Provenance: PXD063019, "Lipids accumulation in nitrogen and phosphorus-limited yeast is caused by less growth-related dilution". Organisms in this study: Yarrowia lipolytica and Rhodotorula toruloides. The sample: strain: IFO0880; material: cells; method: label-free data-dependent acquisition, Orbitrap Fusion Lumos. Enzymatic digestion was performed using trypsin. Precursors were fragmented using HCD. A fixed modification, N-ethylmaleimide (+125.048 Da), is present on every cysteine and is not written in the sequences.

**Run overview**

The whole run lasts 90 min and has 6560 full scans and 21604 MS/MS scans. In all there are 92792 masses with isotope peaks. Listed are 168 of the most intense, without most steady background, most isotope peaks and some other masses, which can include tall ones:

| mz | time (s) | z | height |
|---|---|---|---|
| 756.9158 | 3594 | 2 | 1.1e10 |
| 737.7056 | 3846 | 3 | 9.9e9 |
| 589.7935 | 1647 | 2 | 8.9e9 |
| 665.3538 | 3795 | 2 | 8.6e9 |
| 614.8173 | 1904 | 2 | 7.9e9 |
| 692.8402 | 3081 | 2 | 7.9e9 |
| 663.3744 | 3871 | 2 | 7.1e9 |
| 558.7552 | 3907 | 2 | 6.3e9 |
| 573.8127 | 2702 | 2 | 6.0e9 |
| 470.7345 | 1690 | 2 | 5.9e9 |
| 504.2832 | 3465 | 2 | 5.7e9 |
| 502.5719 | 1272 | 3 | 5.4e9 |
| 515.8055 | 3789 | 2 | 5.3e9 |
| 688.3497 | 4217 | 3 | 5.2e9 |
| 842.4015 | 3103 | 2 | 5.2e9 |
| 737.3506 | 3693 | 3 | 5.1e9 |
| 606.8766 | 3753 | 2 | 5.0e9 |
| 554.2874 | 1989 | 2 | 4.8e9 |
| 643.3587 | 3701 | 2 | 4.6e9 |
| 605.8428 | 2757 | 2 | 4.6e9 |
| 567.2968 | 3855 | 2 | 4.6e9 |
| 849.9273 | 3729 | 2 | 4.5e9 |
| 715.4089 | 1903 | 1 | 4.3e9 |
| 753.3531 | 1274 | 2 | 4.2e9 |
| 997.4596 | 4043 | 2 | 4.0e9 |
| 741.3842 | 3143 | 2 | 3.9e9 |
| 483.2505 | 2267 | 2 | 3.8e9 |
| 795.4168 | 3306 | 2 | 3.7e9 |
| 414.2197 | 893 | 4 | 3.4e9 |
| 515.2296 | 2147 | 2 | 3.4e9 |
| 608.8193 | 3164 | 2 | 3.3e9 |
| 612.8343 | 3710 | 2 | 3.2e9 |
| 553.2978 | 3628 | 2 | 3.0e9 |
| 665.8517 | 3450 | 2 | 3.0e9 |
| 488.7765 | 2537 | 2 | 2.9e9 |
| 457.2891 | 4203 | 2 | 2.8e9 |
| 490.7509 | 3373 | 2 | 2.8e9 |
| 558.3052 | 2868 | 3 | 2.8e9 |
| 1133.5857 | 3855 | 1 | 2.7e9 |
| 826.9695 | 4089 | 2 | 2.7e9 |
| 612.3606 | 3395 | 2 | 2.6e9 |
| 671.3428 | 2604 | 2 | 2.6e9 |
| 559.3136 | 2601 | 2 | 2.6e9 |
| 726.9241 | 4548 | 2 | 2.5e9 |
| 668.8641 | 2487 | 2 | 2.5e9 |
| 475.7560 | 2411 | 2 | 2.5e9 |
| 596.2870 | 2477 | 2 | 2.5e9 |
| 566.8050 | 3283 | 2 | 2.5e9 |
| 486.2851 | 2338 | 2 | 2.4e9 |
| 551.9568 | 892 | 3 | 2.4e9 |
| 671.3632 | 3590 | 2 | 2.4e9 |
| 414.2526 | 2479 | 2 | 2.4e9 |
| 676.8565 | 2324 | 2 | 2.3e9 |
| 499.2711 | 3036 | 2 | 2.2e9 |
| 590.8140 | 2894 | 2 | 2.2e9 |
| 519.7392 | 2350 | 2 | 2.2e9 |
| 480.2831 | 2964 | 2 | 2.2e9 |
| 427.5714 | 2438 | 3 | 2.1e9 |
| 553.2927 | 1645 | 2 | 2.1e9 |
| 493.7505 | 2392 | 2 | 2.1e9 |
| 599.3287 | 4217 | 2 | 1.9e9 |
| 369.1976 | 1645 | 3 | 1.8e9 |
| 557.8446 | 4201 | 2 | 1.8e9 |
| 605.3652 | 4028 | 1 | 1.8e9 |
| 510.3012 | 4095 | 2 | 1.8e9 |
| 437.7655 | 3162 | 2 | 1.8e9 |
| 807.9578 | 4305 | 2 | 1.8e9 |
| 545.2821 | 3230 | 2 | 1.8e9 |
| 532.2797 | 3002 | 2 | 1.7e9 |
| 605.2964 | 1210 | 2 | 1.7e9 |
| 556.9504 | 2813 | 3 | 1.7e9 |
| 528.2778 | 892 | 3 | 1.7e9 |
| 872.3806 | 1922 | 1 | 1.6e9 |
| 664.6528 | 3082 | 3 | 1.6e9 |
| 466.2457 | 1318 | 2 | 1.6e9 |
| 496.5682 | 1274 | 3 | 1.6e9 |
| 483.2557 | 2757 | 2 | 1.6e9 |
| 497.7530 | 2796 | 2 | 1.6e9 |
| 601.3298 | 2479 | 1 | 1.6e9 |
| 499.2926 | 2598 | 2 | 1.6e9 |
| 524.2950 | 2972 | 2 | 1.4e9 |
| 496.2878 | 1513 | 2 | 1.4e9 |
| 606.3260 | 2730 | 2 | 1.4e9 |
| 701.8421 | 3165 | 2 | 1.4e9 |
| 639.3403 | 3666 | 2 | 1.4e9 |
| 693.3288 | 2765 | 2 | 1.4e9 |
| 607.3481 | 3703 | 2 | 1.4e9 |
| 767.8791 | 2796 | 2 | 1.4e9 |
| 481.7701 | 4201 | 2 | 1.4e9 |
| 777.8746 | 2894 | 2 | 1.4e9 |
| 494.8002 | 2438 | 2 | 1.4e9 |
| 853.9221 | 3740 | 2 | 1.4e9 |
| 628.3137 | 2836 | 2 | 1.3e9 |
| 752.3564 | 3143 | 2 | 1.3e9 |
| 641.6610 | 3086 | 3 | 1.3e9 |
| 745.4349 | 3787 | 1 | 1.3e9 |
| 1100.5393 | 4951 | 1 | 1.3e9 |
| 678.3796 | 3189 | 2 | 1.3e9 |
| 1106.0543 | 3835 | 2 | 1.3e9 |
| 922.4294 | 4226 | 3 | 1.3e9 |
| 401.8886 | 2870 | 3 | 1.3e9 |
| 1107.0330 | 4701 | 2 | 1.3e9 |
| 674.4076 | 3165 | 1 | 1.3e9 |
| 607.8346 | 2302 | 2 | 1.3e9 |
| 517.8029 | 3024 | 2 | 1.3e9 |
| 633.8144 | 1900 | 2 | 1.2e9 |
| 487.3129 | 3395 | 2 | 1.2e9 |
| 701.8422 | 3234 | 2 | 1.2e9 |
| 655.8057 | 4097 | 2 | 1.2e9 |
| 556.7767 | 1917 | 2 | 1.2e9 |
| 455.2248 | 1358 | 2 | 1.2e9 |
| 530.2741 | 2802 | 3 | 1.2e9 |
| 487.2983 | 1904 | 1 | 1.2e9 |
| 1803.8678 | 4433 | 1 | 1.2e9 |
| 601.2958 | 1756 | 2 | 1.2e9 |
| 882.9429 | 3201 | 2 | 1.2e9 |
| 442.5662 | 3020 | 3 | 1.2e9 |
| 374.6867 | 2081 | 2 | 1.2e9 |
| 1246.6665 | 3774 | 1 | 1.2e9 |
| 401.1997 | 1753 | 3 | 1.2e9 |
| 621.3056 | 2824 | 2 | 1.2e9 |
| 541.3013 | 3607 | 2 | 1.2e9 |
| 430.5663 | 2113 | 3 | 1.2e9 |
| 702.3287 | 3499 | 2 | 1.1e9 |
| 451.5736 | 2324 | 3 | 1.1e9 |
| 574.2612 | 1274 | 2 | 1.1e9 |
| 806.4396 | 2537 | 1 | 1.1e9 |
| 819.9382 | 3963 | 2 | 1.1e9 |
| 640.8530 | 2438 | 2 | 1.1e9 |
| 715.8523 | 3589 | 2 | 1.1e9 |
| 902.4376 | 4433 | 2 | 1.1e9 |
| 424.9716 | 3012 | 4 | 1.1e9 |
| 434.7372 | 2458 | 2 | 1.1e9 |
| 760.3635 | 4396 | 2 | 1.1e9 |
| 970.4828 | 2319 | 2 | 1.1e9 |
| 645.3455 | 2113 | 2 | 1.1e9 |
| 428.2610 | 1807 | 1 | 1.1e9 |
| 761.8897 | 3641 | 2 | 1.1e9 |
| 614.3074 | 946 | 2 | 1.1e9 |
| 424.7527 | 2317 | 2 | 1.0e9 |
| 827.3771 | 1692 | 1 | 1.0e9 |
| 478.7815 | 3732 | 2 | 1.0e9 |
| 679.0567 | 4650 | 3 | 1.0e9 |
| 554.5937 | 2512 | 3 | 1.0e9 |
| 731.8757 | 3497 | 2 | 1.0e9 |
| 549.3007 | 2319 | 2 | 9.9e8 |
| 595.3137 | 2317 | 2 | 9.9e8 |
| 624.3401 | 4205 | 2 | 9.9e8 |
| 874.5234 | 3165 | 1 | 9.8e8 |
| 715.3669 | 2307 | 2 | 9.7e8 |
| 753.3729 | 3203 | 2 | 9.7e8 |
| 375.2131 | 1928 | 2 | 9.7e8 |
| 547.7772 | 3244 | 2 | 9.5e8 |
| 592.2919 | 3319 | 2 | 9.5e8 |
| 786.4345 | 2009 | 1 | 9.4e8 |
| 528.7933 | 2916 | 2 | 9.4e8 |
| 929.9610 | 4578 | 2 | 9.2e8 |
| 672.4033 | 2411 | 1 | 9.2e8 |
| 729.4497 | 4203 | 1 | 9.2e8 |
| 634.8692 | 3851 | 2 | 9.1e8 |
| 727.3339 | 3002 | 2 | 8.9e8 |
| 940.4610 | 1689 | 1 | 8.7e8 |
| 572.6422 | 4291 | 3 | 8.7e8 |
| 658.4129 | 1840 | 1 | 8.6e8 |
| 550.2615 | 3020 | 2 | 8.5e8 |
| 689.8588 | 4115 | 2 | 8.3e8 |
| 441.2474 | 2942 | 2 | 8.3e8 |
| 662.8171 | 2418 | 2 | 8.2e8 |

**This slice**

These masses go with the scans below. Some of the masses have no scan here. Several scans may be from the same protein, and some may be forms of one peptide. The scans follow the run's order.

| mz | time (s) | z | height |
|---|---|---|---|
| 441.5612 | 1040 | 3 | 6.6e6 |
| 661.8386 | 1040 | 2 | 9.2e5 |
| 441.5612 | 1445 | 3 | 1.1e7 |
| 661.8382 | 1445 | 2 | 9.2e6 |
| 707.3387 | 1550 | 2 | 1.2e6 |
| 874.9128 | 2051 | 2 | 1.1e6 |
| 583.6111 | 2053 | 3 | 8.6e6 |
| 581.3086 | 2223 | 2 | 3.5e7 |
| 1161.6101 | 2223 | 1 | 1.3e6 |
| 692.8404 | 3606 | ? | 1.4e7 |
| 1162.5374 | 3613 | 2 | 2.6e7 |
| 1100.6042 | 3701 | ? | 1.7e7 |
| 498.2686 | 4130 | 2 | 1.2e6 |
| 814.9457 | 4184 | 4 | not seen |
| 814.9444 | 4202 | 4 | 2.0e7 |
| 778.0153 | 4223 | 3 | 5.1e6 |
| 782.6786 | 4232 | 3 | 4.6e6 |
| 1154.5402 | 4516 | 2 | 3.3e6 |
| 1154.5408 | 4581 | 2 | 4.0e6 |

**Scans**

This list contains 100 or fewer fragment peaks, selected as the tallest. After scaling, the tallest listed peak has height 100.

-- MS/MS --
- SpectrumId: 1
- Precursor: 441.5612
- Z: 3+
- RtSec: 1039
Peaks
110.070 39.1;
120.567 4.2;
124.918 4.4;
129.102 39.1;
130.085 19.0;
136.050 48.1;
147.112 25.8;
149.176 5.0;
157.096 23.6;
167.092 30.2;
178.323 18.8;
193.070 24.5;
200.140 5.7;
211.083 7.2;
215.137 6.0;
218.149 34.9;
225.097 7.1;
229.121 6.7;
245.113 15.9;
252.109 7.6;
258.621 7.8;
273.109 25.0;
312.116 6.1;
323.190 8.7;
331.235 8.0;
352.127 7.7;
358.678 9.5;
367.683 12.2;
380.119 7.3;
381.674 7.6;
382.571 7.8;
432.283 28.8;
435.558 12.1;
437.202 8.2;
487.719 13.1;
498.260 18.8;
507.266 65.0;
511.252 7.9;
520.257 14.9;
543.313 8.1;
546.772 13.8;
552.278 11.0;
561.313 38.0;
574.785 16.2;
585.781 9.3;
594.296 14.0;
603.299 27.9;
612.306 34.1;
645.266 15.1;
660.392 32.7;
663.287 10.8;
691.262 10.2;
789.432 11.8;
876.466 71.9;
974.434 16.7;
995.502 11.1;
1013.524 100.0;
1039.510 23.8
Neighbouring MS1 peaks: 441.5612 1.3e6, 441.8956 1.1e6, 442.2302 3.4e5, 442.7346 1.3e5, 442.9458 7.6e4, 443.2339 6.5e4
Best match: VGH[Oxidation]HSEVETLAK (probable, 85%)
Fragment annotation: 110.070 = imm. H, 129.102 = a(2), 130.085 = y(1)-NH3, 147.112 = y(1), 157.096 = b(2), 200.140 = y(2)-H2O, 211.083 = int GH[Oxidation], 215.137 = int TL, 218.149 = y(2), 225.097 = int HS, 258.621 = b(5)-H2O²⁺, 331.235 = y(3), 381.674 = b(7)²⁺, 432.283 = y(4), 435.558 = prec-H2O³⁺, 437.202 = b(8)-H2O²⁺, 487.719 = b(9)-H2O²⁺, 498.260 = y(9)-H2O²⁺, 507.266 = y(9)²⁺, 543.313 = y(5)-H2O, 561.313 = y(5), 574.785 = y(10)-H2O²⁺, 603.299 = y(11)-H2O²⁺, 612.306 = y(11)²⁺, 645.266 = b(6)-H2O, 660.392 = y(6), 663.287 = b(6), 789.432 = y(7), 876.466 = y(8), 974.434 = b(9)-H2O, 995.502 = y(9)-H2O, 1013.524 = y(9)

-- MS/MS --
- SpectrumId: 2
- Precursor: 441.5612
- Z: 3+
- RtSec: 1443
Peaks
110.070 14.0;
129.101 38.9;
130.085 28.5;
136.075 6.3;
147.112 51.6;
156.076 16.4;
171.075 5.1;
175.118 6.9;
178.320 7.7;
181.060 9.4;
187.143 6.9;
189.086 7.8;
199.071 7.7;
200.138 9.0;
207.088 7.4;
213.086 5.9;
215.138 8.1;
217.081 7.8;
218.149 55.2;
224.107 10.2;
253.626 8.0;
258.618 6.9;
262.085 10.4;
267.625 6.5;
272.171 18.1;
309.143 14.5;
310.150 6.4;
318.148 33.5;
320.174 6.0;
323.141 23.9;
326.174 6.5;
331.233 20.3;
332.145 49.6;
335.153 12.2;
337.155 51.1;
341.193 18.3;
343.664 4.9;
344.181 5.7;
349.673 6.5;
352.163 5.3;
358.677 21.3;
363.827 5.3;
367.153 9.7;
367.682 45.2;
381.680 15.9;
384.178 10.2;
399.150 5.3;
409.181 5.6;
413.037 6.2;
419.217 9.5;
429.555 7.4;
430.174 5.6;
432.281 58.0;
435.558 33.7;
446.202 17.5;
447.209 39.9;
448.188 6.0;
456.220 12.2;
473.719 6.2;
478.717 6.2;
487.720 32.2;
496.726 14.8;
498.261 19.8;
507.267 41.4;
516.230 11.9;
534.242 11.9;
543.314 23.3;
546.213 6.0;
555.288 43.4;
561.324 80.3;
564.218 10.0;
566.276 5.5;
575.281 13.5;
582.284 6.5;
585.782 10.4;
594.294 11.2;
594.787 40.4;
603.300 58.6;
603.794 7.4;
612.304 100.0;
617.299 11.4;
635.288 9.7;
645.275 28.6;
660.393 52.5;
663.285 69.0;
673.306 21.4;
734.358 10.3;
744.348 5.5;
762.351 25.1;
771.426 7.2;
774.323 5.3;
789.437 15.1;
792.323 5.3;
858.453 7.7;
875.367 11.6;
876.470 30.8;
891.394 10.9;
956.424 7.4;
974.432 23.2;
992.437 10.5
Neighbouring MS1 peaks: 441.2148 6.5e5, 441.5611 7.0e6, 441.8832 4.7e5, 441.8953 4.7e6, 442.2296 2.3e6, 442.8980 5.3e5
The same precursor as scan 1, but 7 min later. Recurring here: scan 1's y(3), y(4), y(5), y(6), y(7), y(8), y(9)²⁺ and y(11)²⁺.
Best match: VGH[Oxidation]HSEVETLAK (favoured, 70%)
Fragment annotation: 110.070 = imm. H, 129.101 = a(2), 130.085 = y(1)-NH3, 147.112 = y(1), 187.143 = int TL-CO, 189.086 = int SE-CO, 199.071 = int SE-H2O, 200.138 = y(2)-H2O, 215.138 = int TL, 217.081 = int SE, 218.149 = y(2), 224.107 = b(4)²⁺, 258.618 = b(5)-H2O²⁺, 267.625 = b(5)²⁺, 310.150 = b(3), 323.141 = b(6)-H2O²⁺, 331.233 = y(3), 332.145 = b(6)²⁺, 344.181 = int ETL, 381.680 = b(7)²⁺, 419.217 = a(4), 432.281 = y(4), 435.558 = prec-H2O³⁺, 446.202 = b(8)²⁺, 447.209 = b(4), 487.720 = b(9)-H2O²⁺, 496.726 = b(9)²⁺, 498.261 = y(9)-H2O²⁺, 507.267 = y(9)²⁺, 516.230 = b(5)-H2O, 534.242 = b(5), 543.314 = y(5)-H2O, 561.324 = y(5), 575.281 = y(10)-NH3²⁺, 603.300 = y(11)-H2O²⁺, 603.794 = y(11)-NH3²⁺, 612.304 = y(11)²⁺, 635.288 = a(6), 645.275 = b(6)-H2O, 660.393 = y(6), 663.285 = b(6), 734.358 = a(7), 744.348 = b(7)-H2O, 762.351 = b(7), 771.426 = y(7)-H2O, 789.437 = y(7), 858.453 = y(8)-H2O, 876.470 = y(8), 891.394 = b(8), 974.432 = b(9)-H2O, 992.437 = b(9)

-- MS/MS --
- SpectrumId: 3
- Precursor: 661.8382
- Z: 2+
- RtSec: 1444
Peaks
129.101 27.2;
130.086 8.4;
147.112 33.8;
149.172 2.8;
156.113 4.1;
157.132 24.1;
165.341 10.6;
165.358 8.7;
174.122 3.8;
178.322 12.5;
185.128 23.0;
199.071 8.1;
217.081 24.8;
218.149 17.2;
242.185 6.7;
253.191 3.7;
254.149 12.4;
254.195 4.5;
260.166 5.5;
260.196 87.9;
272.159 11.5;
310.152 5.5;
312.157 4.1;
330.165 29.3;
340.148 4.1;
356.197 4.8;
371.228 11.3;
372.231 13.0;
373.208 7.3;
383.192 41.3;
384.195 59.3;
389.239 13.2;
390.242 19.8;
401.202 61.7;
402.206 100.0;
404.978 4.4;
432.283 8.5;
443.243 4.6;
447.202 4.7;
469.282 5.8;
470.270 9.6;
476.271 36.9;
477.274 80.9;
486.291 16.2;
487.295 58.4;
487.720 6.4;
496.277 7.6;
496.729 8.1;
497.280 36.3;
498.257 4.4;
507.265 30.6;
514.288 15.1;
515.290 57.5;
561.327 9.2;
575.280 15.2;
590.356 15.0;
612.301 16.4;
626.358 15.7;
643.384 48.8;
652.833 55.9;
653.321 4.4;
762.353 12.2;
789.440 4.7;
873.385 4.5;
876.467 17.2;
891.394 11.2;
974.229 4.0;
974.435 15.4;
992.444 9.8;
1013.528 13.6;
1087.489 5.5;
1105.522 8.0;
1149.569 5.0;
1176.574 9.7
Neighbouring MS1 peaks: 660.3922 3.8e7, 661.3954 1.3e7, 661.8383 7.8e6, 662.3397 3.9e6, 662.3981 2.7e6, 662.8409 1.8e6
Same neutral mass as scan 1, in a different charge state, but 7 min later. Shared peaks include scan 1's y(2), y(4), y(5), y(7), y(8), y(9), y(9)²⁺ and y(11)²⁺.
Best match: VGH[Oxidation]HSEVETLAK (favoured, 75%)
Fragment annotation: 129.101 = a(2), 130.086 = y(1)-NH3, 147.112 = y(1), 218.149 = y(2), 310.152 = b(3), 312.157 = int VET-H2O, 330.165 = int VET, 432.283 = y(4), 447.202 = b(4), 487.720 = b(9)-H2O²⁺, 496.729 = b(9)²⁺, 498.257 = y(9)-H2O²⁺, 507.265 = y(9)²⁺, 561.327 = y(5), 575.280 = y(10)-NH3²⁺, 612.301 = y(11)²⁺, 652.833 = prec-H2O²⁺, 653.321 = prec-NH3²⁺, 762.353 = b(7), 789.440 = y(7), 873.385 = b(8)-H2O, 876.467 = y(8), 891.394 = b(8), 974.435 = b(9)-H2O, 992.444 = b(9), 1013.528 = y(9), 1105.522 = b(10), 1149.569 = y(10)-NH3, 1176.574 = b(11)

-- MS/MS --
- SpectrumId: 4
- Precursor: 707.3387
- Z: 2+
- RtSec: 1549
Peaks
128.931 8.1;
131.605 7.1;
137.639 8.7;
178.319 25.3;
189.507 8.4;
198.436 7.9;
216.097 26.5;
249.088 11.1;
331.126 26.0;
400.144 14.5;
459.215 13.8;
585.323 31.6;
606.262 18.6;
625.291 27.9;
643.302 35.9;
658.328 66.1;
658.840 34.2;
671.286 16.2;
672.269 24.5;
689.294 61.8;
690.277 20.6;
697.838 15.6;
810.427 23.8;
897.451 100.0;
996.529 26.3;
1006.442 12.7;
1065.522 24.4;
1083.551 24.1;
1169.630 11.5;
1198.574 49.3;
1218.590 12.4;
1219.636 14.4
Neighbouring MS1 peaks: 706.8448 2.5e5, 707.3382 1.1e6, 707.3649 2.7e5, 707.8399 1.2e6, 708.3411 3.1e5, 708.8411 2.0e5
Best match: SQDSVSSTTSSLSK (probable, 90%)
Fragment annotation: 216.097 = b(2), 331.126 = b(3), 400.144 = b(4)-H2O, 810.427 = y(8), 897.451 = y(9), 996.529 = y(10), 1065.522 = y(11)-H2O, 1083.551 = y(11), 1198.574 = y(12)

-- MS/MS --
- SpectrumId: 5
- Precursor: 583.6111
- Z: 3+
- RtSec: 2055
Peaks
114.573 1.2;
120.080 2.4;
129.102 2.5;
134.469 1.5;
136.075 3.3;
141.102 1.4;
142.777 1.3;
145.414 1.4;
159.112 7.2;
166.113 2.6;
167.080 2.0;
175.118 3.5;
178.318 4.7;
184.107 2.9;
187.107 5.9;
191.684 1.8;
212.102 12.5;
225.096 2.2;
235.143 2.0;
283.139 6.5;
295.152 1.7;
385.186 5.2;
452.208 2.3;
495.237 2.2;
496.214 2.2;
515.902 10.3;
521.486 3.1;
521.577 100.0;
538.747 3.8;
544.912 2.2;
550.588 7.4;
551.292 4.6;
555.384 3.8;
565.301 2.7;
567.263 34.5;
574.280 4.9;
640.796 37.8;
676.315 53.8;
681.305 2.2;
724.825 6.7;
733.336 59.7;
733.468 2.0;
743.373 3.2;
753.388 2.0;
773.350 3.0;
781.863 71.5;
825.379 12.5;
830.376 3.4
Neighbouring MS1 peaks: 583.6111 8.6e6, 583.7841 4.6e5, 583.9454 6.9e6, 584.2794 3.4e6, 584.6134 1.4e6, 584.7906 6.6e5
Best match: VSPNAFGSAEAEEERR (secure, 99%)
Fragment annotation: 120.080 = imm. F, 159.112 = a(2), 166.113 = y(2)²⁺, 175.118 = y(1), 184.107 = int PN-CO, 187.107 = b(2), 212.102 = int PN, 283.139 = int PNA, 295.152 = y(4)²⁺, 452.208 = b(5)-NH3, 495.237 = y(8)²⁺, 521.577 = y(14)³⁺, 538.747 = y(9)²⁺, 550.588 = y(15)³⁺, 567.263 = y(10)²⁺, 640.796 = y(11)²⁺, 676.315 = y(12)²⁺, 724.825 = y(13)-NH3²⁺, 733.336 = y(13)²⁺, 773.350 = y(14)-NH3²⁺, 781.863 = y(14)²⁺, 825.379 = y(15)²⁺

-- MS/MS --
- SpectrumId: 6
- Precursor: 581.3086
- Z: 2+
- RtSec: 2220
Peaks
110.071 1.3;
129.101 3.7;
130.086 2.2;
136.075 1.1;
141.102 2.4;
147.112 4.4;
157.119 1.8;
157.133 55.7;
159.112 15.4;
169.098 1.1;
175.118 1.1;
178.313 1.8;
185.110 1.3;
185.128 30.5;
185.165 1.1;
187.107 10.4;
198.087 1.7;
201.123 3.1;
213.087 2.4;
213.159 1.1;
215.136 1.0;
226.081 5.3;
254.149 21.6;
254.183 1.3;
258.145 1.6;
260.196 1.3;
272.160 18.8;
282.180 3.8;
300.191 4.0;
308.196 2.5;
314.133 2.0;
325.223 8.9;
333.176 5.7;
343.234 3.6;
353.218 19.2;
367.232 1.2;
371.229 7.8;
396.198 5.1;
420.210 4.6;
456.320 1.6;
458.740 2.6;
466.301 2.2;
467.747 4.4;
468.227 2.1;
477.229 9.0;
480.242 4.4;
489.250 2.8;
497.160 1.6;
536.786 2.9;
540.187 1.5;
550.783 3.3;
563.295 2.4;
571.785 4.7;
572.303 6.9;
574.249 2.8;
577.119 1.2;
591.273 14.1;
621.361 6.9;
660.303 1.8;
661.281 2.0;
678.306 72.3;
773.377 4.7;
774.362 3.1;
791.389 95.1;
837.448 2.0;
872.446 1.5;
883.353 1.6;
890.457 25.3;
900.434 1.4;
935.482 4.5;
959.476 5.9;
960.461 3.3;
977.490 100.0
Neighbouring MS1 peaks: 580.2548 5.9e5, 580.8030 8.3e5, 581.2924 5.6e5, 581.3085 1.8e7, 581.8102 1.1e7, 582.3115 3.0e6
Best match: ALSVLSNGSGEK (secure, 99%)
Fragment annotation: 129.101 = y(1)-H2O, 130.086 = y(1)-NH3, 147.112 = y(1), 157.133 = a(2), 159.112 = int SV-CO, 169.098 = int SV-H2O, 185.128 = b(2), 185.165 = int VL-CO, 187.107 = int SV, 201.123 = int LS, 213.159 = int VL, 254.149 = b(3)-H2O, 258.145 = y(2)-H2O, 272.160 = b(3), 282.180 = int LSV-H2O, 300.191 = int LSV, 333.176 = y(3), 343.234 = a(4), 353.218 = b(4)-H2O, 371.229 = b(4), 396.198 = y(8)²⁺, 420.210 = y(4), 466.301 = b(5)-H2O, 477.229 = y(5), 480.242 = y(10)-H2O²⁺, 489.250 = y(10)²⁺, 536.786 = y(11)-H2O²⁺, 572.303 = prec-H2O²⁺, 574.249 = y(6)-NH3, 591.273 = y(6), 661.281 = y(7)-NH3, 678.306 = y(7), 773.377 = y(8)-H2O, 774.362 = y(8)-NH3, 791.389 = y(8), 872.446 = y(9)-H2O, 890.457 = y(9), 959.476 = y(10)-H2O, 960.461 = y(10)-NH3, 977.490 = y(10)

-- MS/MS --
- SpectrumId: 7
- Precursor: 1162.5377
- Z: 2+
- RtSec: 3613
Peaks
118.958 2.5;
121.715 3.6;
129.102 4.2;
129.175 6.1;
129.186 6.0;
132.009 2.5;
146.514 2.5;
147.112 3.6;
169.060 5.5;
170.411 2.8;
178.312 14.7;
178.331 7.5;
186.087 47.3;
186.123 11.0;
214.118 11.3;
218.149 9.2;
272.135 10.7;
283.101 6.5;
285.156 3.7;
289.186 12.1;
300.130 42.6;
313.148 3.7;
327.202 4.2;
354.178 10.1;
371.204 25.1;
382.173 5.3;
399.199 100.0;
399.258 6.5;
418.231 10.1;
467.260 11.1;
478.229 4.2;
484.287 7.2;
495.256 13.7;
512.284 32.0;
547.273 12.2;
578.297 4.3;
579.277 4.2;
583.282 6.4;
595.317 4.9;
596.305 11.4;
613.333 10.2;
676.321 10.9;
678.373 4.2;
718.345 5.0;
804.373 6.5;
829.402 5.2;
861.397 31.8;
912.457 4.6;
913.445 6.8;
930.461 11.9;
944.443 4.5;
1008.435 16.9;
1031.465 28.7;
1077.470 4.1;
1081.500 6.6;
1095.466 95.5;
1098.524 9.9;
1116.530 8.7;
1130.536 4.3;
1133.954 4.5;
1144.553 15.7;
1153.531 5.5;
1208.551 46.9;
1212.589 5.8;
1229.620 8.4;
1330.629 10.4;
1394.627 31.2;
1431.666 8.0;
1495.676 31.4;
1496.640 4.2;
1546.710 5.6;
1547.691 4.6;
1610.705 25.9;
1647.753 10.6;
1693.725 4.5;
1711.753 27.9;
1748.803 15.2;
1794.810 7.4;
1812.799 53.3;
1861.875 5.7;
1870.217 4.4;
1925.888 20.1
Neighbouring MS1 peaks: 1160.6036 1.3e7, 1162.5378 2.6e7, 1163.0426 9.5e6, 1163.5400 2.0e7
Best match: NANVITTDTWISM[Oxidation]GQEEEAAK (secure, 99%)
Fragment annotation: 129.102 = y(1)-H2O, 147.112 = y(1), 169.060 = b(2)-NH3, 186.087 = b(2), 186.123 = int NV-CO, 214.118 = int NV, 218.149 = y(2), 272.135 = a(3), 283.101 = b(3)-NH3, 285.156 = int ANV, 289.186 = y(3), 300.130 = b(3), 327.202 = int NVI, 371.204 = a(4), 382.173 = b(4)-NH3, 399.199 = b(4), 418.231 = y(4), 484.287 = a(5), 495.256 = b(5)-NH3, 512.284 = b(5), 547.273 = y(5), 595.317 = b(6)-H2O, 596.305 = b(6)-NH3, 613.333 = b(6), 676.321 = y(6), 804.373 = y(7), 829.402 = b(8), 861.397 = y(8), 930.461 = b(9), 1008.435 = y(9), 1031.465 = y(10)-CH4SO, 1095.466 = y(10), 1098.524 = b(10)-H2O, 1116.530 = b(10), 1130.536 = prec-CH4SO²⁺, 1144.553 = y(11)-CH4SO, 1153.531 = prec-H2O²⁺, 1208.551 = y(11), 1212.589 = b(11)-NH3, 1229.620 = b(11), 1330.629 = y(12)-CH4SO, 1394.627 = y(12), 1495.676 = y(13), 1546.710 = y(14)-CH4SO, 1610.705 = y(14), 1647.753 = y(15)-CH4SO, 1693.725 = y(15)-H2O, 1711.753 = y(15), 1748.803 = y(16)-CH4SO, 1794.810 = y(16)-H2O, 1812.799 = y(16), 1861.875 = y(17)-CH4SO, 1925.888 = y(17)

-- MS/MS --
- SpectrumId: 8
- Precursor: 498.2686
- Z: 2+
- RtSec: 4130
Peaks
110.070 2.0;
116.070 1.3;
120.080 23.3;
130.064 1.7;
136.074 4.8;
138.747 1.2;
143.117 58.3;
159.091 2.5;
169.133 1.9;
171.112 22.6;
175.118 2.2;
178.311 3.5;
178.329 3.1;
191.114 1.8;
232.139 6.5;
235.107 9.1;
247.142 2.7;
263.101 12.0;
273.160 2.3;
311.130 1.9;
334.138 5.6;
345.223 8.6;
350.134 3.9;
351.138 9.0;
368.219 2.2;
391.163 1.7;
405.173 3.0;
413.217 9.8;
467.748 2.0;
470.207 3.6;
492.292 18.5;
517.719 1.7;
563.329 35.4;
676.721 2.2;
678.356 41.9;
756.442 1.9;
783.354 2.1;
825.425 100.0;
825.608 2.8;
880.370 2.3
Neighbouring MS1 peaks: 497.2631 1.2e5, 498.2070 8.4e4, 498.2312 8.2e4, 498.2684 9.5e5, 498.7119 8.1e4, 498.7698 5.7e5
Best match: AVFDAFIGR (secure, 99%)
Fragment annotation: 120.080 = imm. F, 143.117 = a(2), 171.112 = b(2), 175.118 = y(1), 232.139 = y(2), 235.107 = int FD-CO, 247.142 = int VF, 263.101 = int FD, 334.138 = int FDA, 345.223 = y(3), 413.217 = y(7)²⁺, 492.292 = y(4), 563.329 = y(5), 678.356 = y(6), 825.425 = y(7)

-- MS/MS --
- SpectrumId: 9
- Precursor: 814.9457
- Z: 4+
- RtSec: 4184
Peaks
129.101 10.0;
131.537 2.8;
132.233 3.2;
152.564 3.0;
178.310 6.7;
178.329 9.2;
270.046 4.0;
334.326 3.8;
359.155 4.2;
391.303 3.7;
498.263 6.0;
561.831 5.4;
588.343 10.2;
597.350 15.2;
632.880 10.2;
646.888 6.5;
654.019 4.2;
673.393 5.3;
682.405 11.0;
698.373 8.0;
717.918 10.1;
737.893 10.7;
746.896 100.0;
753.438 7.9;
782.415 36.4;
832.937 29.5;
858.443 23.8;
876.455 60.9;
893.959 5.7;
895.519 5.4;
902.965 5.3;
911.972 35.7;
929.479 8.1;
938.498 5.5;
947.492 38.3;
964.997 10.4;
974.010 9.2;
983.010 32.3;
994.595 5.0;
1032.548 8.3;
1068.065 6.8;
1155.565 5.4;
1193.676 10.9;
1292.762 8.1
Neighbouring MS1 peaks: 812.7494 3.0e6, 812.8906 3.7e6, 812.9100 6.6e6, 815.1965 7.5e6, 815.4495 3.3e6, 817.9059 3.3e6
Best match: KLPLTVENVQAVAAASTAPPAGSLAVPQDERR (probable, 90%)
Fragment annotation: 498.263 = y(14)³⁺, 561.831 = b(10)²⁺, 588.343 = b(11)-H2O²⁺, 597.350 = b(11)²⁺, 646.888 = b(12)²⁺, 673.393 = b(13)-H2O²⁺, 682.405 = b(13)²⁺, 698.373 = y(13)²⁺, 717.918 = b(14)²⁺, 737.893 = y(14)-H2O²⁺, 746.896 = y(14)²⁺, 753.438 = b(15)²⁺, 782.415 = y(15)²⁺, 832.937 = y(16)²⁺, 876.455 = y(17)²⁺, 895.519 = b(8), 902.965 = y(18)-H2O²⁺, 911.972 = y(18)²⁺, 938.498 = y(19)-H2O²⁺, 947.492 = y(19)²⁺, 974.010 = y(20)-H2O²⁺, 983.010 = y(20)²⁺, 994.595 = b(9), 1032.548 = y(21)²⁺, 1068.065 = y(22)²⁺, 1193.676 = b(11), 1292.762 = b(12)

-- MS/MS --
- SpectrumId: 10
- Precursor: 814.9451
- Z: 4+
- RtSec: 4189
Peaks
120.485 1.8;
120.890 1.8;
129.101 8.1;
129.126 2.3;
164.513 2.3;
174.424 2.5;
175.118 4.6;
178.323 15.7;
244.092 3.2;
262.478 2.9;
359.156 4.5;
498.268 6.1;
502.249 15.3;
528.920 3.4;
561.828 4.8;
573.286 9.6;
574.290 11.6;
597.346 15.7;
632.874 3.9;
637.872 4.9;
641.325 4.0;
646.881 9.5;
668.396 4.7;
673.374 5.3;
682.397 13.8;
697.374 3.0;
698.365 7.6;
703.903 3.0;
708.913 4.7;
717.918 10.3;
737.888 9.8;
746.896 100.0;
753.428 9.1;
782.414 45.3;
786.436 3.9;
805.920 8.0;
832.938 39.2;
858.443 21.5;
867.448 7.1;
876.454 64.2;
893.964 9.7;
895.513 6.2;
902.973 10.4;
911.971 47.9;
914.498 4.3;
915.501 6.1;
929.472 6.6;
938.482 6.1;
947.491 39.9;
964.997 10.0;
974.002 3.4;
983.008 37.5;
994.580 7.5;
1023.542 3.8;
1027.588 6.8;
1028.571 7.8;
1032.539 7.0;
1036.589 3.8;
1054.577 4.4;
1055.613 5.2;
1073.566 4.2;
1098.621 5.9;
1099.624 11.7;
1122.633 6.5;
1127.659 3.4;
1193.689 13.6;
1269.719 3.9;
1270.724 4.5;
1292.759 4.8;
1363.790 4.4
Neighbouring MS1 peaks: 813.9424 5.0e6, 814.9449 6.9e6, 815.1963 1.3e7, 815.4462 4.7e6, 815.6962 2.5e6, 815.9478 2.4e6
Same precursor as scan 9 and at about the same time. The peaks in common include scan 9's y(14)³⁺, y(15)²⁺, y(16)²⁺, y(17)²⁺, y(18)²⁺, y(19)²⁺, y(20)²⁺ and y(21)²⁺.
Best match: KLPLTVENVQAVAAASTAPPAGSLAVPQDERR (probable, 90%)
Fragment annotation: 175.118 = y(1), 244.092 = int EN, 498.268 = y(14)³⁺, 561.828 = b(10)²⁺, 597.346 = b(11)²⁺, 637.872 = b(12)-H2O²⁺, 641.325 = y(12)-NH3²⁺, 646.881 = b(12)²⁺, 682.397 = b(13)²⁺, 698.365 = y(13)²⁺, 708.913 = b(14)-H2O²⁺, 717.918 = b(14)²⁺, 737.888 = y(14)-H2O²⁺, 746.896 = y(14)²⁺, 753.428 = b(15)²⁺, 782.414 = y(15)²⁺, 832.938 = y(16)²⁺, 867.448 = y(17)-H2O²⁺, 876.454 = y(17)²⁺, 895.513 = b(8), 902.973 = y(18)-H2O²⁺, 911.971 = y(18)²⁺, 938.482 = y(19)-H2O²⁺, 947.491 = y(19)²⁺, 974.002 = y(20)-H2O²⁺, 983.008 = y(20)²⁺, 994.580 = b(9), 1023.542 = y(21)-H2O²⁺, 1032.539 = y(21)²⁺, 1193.689 = b(11), 1292.759 = b(12), 1363.790 = b(13)

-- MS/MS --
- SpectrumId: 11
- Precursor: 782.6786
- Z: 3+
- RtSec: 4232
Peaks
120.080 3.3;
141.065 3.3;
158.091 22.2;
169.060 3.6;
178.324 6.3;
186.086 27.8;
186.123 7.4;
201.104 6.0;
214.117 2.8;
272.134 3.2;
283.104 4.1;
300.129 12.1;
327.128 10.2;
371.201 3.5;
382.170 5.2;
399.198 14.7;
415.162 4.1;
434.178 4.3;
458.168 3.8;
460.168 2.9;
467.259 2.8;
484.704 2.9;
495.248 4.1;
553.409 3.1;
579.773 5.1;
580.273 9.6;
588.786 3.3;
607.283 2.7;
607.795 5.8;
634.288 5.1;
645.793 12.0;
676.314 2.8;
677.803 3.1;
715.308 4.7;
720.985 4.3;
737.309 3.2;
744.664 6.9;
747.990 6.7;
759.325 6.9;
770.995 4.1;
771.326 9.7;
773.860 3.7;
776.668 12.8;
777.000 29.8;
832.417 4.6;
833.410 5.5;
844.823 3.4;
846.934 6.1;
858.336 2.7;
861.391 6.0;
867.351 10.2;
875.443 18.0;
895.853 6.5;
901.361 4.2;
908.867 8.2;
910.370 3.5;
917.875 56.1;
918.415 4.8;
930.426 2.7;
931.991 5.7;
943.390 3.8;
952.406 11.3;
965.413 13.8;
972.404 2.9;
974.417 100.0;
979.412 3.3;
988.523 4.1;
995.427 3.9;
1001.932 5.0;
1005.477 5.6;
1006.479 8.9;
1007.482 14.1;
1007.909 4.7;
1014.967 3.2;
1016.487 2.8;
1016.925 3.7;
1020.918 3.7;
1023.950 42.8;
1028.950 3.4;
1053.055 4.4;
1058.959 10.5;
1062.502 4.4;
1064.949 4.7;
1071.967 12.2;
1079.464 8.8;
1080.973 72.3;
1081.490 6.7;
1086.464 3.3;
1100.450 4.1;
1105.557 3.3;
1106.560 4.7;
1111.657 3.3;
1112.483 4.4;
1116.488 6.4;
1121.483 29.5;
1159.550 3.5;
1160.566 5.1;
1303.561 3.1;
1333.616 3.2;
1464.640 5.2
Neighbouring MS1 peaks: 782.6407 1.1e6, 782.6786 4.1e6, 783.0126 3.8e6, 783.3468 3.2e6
Best match: NANVITTDTWISMGQEEEAAK and a calcium ion in place of two protons (+37.947 Da), position not fixed by the fragments (uncertain, 40%)
Fragment annotation: 158.091 = a(2), 169.060 = b(2)-NH3, 186.086 = b(2), 186.123 = int NV-CO, 201.104 = y(4)-NH3²⁺, 214.117 = int NV, 272.134 = a(3), 283.104 = b(3)-NH3, 300.129 = b(3), 371.201 = a(4), 382.170 = b(4)-NH3, 399.198 = b(4), 676.314 = y(6), 720.985 = y(19)³⁺, 744.664 = y(20)³⁺, 776.668 = prec-H2O³⁺, 777.000 = prec-NH3³⁺, 861.391 = y(8), 867.351 = b(8), 908.867 = y(16)-H2O²⁺, 917.875 = y(16)²⁺, 965.413 = y(17)-H2O²⁺, 974.417 = y(17)²⁺, 1023.950 = y(18)²⁺, 1071.967 = y(19)-H2O²⁺, 1079.464 = y(10), 1080.973 = y(19)²⁺, 1116.488 = y(20)²⁺

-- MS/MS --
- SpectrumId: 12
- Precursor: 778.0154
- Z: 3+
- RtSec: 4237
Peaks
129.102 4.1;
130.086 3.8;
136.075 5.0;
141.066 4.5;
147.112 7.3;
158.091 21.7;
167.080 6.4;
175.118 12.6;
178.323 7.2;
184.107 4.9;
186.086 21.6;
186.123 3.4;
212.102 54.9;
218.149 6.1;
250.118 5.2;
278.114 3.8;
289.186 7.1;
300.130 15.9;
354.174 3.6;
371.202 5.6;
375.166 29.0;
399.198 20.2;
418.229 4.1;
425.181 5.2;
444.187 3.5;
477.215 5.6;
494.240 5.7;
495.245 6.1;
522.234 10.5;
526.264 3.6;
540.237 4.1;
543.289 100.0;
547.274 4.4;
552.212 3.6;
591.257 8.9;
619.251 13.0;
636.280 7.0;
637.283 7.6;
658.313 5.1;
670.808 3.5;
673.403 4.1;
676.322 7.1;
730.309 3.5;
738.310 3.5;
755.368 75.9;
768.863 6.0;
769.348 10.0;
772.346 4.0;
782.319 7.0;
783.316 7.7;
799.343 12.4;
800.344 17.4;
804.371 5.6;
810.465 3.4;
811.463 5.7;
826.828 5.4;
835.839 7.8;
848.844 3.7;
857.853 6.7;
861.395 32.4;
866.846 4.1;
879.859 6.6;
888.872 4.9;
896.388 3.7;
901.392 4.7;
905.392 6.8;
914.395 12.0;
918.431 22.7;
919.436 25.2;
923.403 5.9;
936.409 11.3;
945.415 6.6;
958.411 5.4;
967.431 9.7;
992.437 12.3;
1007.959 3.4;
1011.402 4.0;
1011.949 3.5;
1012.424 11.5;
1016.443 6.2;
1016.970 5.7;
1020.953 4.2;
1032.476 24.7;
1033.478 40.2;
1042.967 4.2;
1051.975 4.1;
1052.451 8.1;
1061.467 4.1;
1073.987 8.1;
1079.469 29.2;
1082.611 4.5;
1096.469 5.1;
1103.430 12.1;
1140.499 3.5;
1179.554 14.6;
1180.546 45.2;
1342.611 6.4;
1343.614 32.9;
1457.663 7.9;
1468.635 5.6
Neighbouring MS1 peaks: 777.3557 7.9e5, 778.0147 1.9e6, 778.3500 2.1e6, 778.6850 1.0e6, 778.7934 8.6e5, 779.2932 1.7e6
Compared with scan 7, the neutral mass is about 7.96 Da heavier. The peaks in common include scan 7's y(1), y(2), y(3), y(4), y(5), y(6), y(7) and y(8).
Best match: NANVITTDTWISMGQEEEAAK with an aluminium ion in place of three protons (+23.958 Da); the site is not settled (probable, 90%)
Fragment annotation: 129.102 = y(1)-H2O, 130.086 = y(1)-NH3, 147.112 = y(1), 158.091 = a(2), 186.086 = b(2), 218.149 = y(2), 289.186 = y(3), 300.130 = b(3), 371.202 = a(4), 399.198 = b(4), 418.229 = y(4), 540.237 = y(10)²⁺, 547.274 = y(5), 658.313 = y(6)-H2O, 676.322 = y(6), 772.346 = prec-NH3³⁺, 804.371 = y(7), 861.395 = y(8), 936.409 = b(9)-H2O, 958.411 = y(17)-H2O²⁺, 967.431 = y(17)²⁺, 992.437 = y(9), 1007.959 = y(18)-H2O²⁺, 1016.970 = y(18)²⁺, 1061.467 = y(10)-H2O, 1073.987 = y(19)²⁺, 1079.469 = y(10), 1140.499 = b(10)

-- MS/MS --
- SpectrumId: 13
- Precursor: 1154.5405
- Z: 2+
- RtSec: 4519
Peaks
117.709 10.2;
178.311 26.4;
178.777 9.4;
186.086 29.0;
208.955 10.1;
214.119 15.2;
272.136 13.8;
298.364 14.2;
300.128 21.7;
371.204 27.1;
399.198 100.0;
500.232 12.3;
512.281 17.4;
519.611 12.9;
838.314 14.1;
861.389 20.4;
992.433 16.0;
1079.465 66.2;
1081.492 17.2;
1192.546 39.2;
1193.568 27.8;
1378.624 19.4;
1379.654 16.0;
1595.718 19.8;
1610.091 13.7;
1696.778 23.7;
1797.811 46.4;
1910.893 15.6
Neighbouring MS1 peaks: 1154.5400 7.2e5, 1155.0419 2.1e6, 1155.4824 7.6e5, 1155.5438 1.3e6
Relative to scan 7, this peptide measures about 15.99 Da lighter. The peaks in common include that scan's b(2), b(3), b(4), b(5) and y(8). Moved by the same mass: scan 7's y(9) to 992.433, y(10) to 1079.465, y(11) to 1192.546, y(12) to 1378.624.
Best match: NANVITTDTWISMGQEEEAAK (probable, 90%)
Fragment annotation: 186.086 = b(2), 214.119 = int NV, 272.136 = a(3), 300.128 = b(3), 371.204 = a(4), 399.198 = b(4), 512.281 = b(5), 861.389 = y(8), 992.433 = y(9), 1079.465 = y(10), 1192.546 = y(11), 1378.624 = y(12)

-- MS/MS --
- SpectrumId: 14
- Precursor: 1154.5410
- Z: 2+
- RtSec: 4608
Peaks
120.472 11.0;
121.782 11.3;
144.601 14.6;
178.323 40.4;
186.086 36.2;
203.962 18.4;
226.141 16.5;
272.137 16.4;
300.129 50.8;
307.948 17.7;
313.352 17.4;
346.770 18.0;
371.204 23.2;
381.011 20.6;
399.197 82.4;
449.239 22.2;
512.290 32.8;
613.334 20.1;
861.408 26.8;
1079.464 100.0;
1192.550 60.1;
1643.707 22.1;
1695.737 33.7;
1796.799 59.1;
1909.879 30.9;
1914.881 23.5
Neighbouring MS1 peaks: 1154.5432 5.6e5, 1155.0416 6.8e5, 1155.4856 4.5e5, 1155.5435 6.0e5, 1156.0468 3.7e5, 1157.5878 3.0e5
Same precursor as scan 13. The peaks in common include scan 13's b(2), b(3), b(4), b(5), y(10) and y(11).
Best match: NANVITTDTWISMGQEEEAAK (probable, 90%)
Fragment annotation: 186.086 = b(2), 272.137 = a(3), 300.129 = b(3), 371.204 = a(4), 399.197 = b(4), 512.290 = b(5), 613.334 = b(6), 1079.464 = y(10), 1192.550 = y(11), 1695.737 = y(15), 1796.799 = y(16), 1909.879 = y(17)

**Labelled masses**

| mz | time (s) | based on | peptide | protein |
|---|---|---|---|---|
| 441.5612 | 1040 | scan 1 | VGH[Oxidation]HSEVETLAK | ornithine carbamoyltransferase (A0A2T0AE55) |
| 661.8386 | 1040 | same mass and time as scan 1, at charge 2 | VGH[Oxidation]HSEVETLAK | ornithine carbamoyltransferase (A0A2T0AE55) |
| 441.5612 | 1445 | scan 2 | VGH[Oxidation]HSEVETLAK (uncertain) | ornithine carbamoyltransferase (A0A2T0AE55), if the peptide is right |
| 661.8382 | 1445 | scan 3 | VGH[Oxidation]HSEVETLAK (uncertain) | ornithine carbamoyltransferase (A0A2T0AE55), if the peptide is right |
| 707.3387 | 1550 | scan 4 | SQDSVSSTTSSLSK | ubiquitinyl hydrolase 1 (A0A0K3C824) |
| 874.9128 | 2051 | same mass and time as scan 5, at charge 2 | VSPNAFGSAEAEEERR | ubiquitinyl hydrolase 1 (A0A0K3C824) |
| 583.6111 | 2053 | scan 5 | VSPNAFGSAEAEEERR | ubiquitinyl hydrolase 1 (A0A0K3C824) |
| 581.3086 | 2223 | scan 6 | ALSVLSNGSGEK | ubiquitinyl hydrolase 1 (A0A0K3C824) |
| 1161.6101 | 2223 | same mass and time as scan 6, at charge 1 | ALSVLSNGSGEK | ubiquitinyl hydrolase 1 (A0A0K3C824) |
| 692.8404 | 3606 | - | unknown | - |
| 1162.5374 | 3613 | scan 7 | NANVITTDTWISM[Oxidation]GQEEEAAK | ornithine carbamoyltransferase (A0A2T0AE55) |
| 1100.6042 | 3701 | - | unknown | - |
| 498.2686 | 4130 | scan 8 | AVFDAFIGR | ornithine carbamoyltransferase (A0A2T0AE55) |
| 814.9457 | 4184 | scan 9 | KLPLTVENVQAVAAASTAPPAGSLAVPQDERR | ubiquitinyl hydrolase 1 (A0A0K3C824) |
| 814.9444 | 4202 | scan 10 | KLPLTVENVQAVAAASTAPPAGSLAVPQDERR | ubiquitinyl hydrolase 1 (A0A0K3C824) |
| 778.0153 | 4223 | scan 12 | NANVITTDTWISMGQEEEAAK + an aluminium ion in place of three protons (+23.958 Da) (site open) | ornithine carbamoyltransferase (A0A2T0AE55) |
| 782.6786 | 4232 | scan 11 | NANVITTDTWISMGQEEEAAK and a calcium ion in place of two protons (+37.947 Da), position not fixed by the fragments (only a guess) | ornithine carbamoyltransferase (A0A2T0AE55), if the peptide is right |
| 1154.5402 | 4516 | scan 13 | NANVITTDTWISMGQEEEAAK | ornithine carbamoyltransferase (A0A2T0AE55) |
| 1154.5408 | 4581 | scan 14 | NANVITTDTWISMGQEEEAAK | ornithine carbamoyltransferase (A0A2T0AE55) |

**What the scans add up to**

- Scans 1, 7, 8, 12, 13 and 14: 3 peptides of ornithine carbamoyltransferase (AAT19DRAFT_13302, A0A2T0AE55). These scans cover residues 167-178, 290-310 and 372-380 of its 383 residues. Scans 2, 3 and 11 may belong here too.
- Scans 4, 5, 6, 9 and 10: 4 peptides of ubiquitinyl hydrolase 1 (FGENESH: predicted gene_3.166, A0A0K3C824). These scans cover residues 429-440, 525-538, 766-797 and 917-932 of its 1101 residues.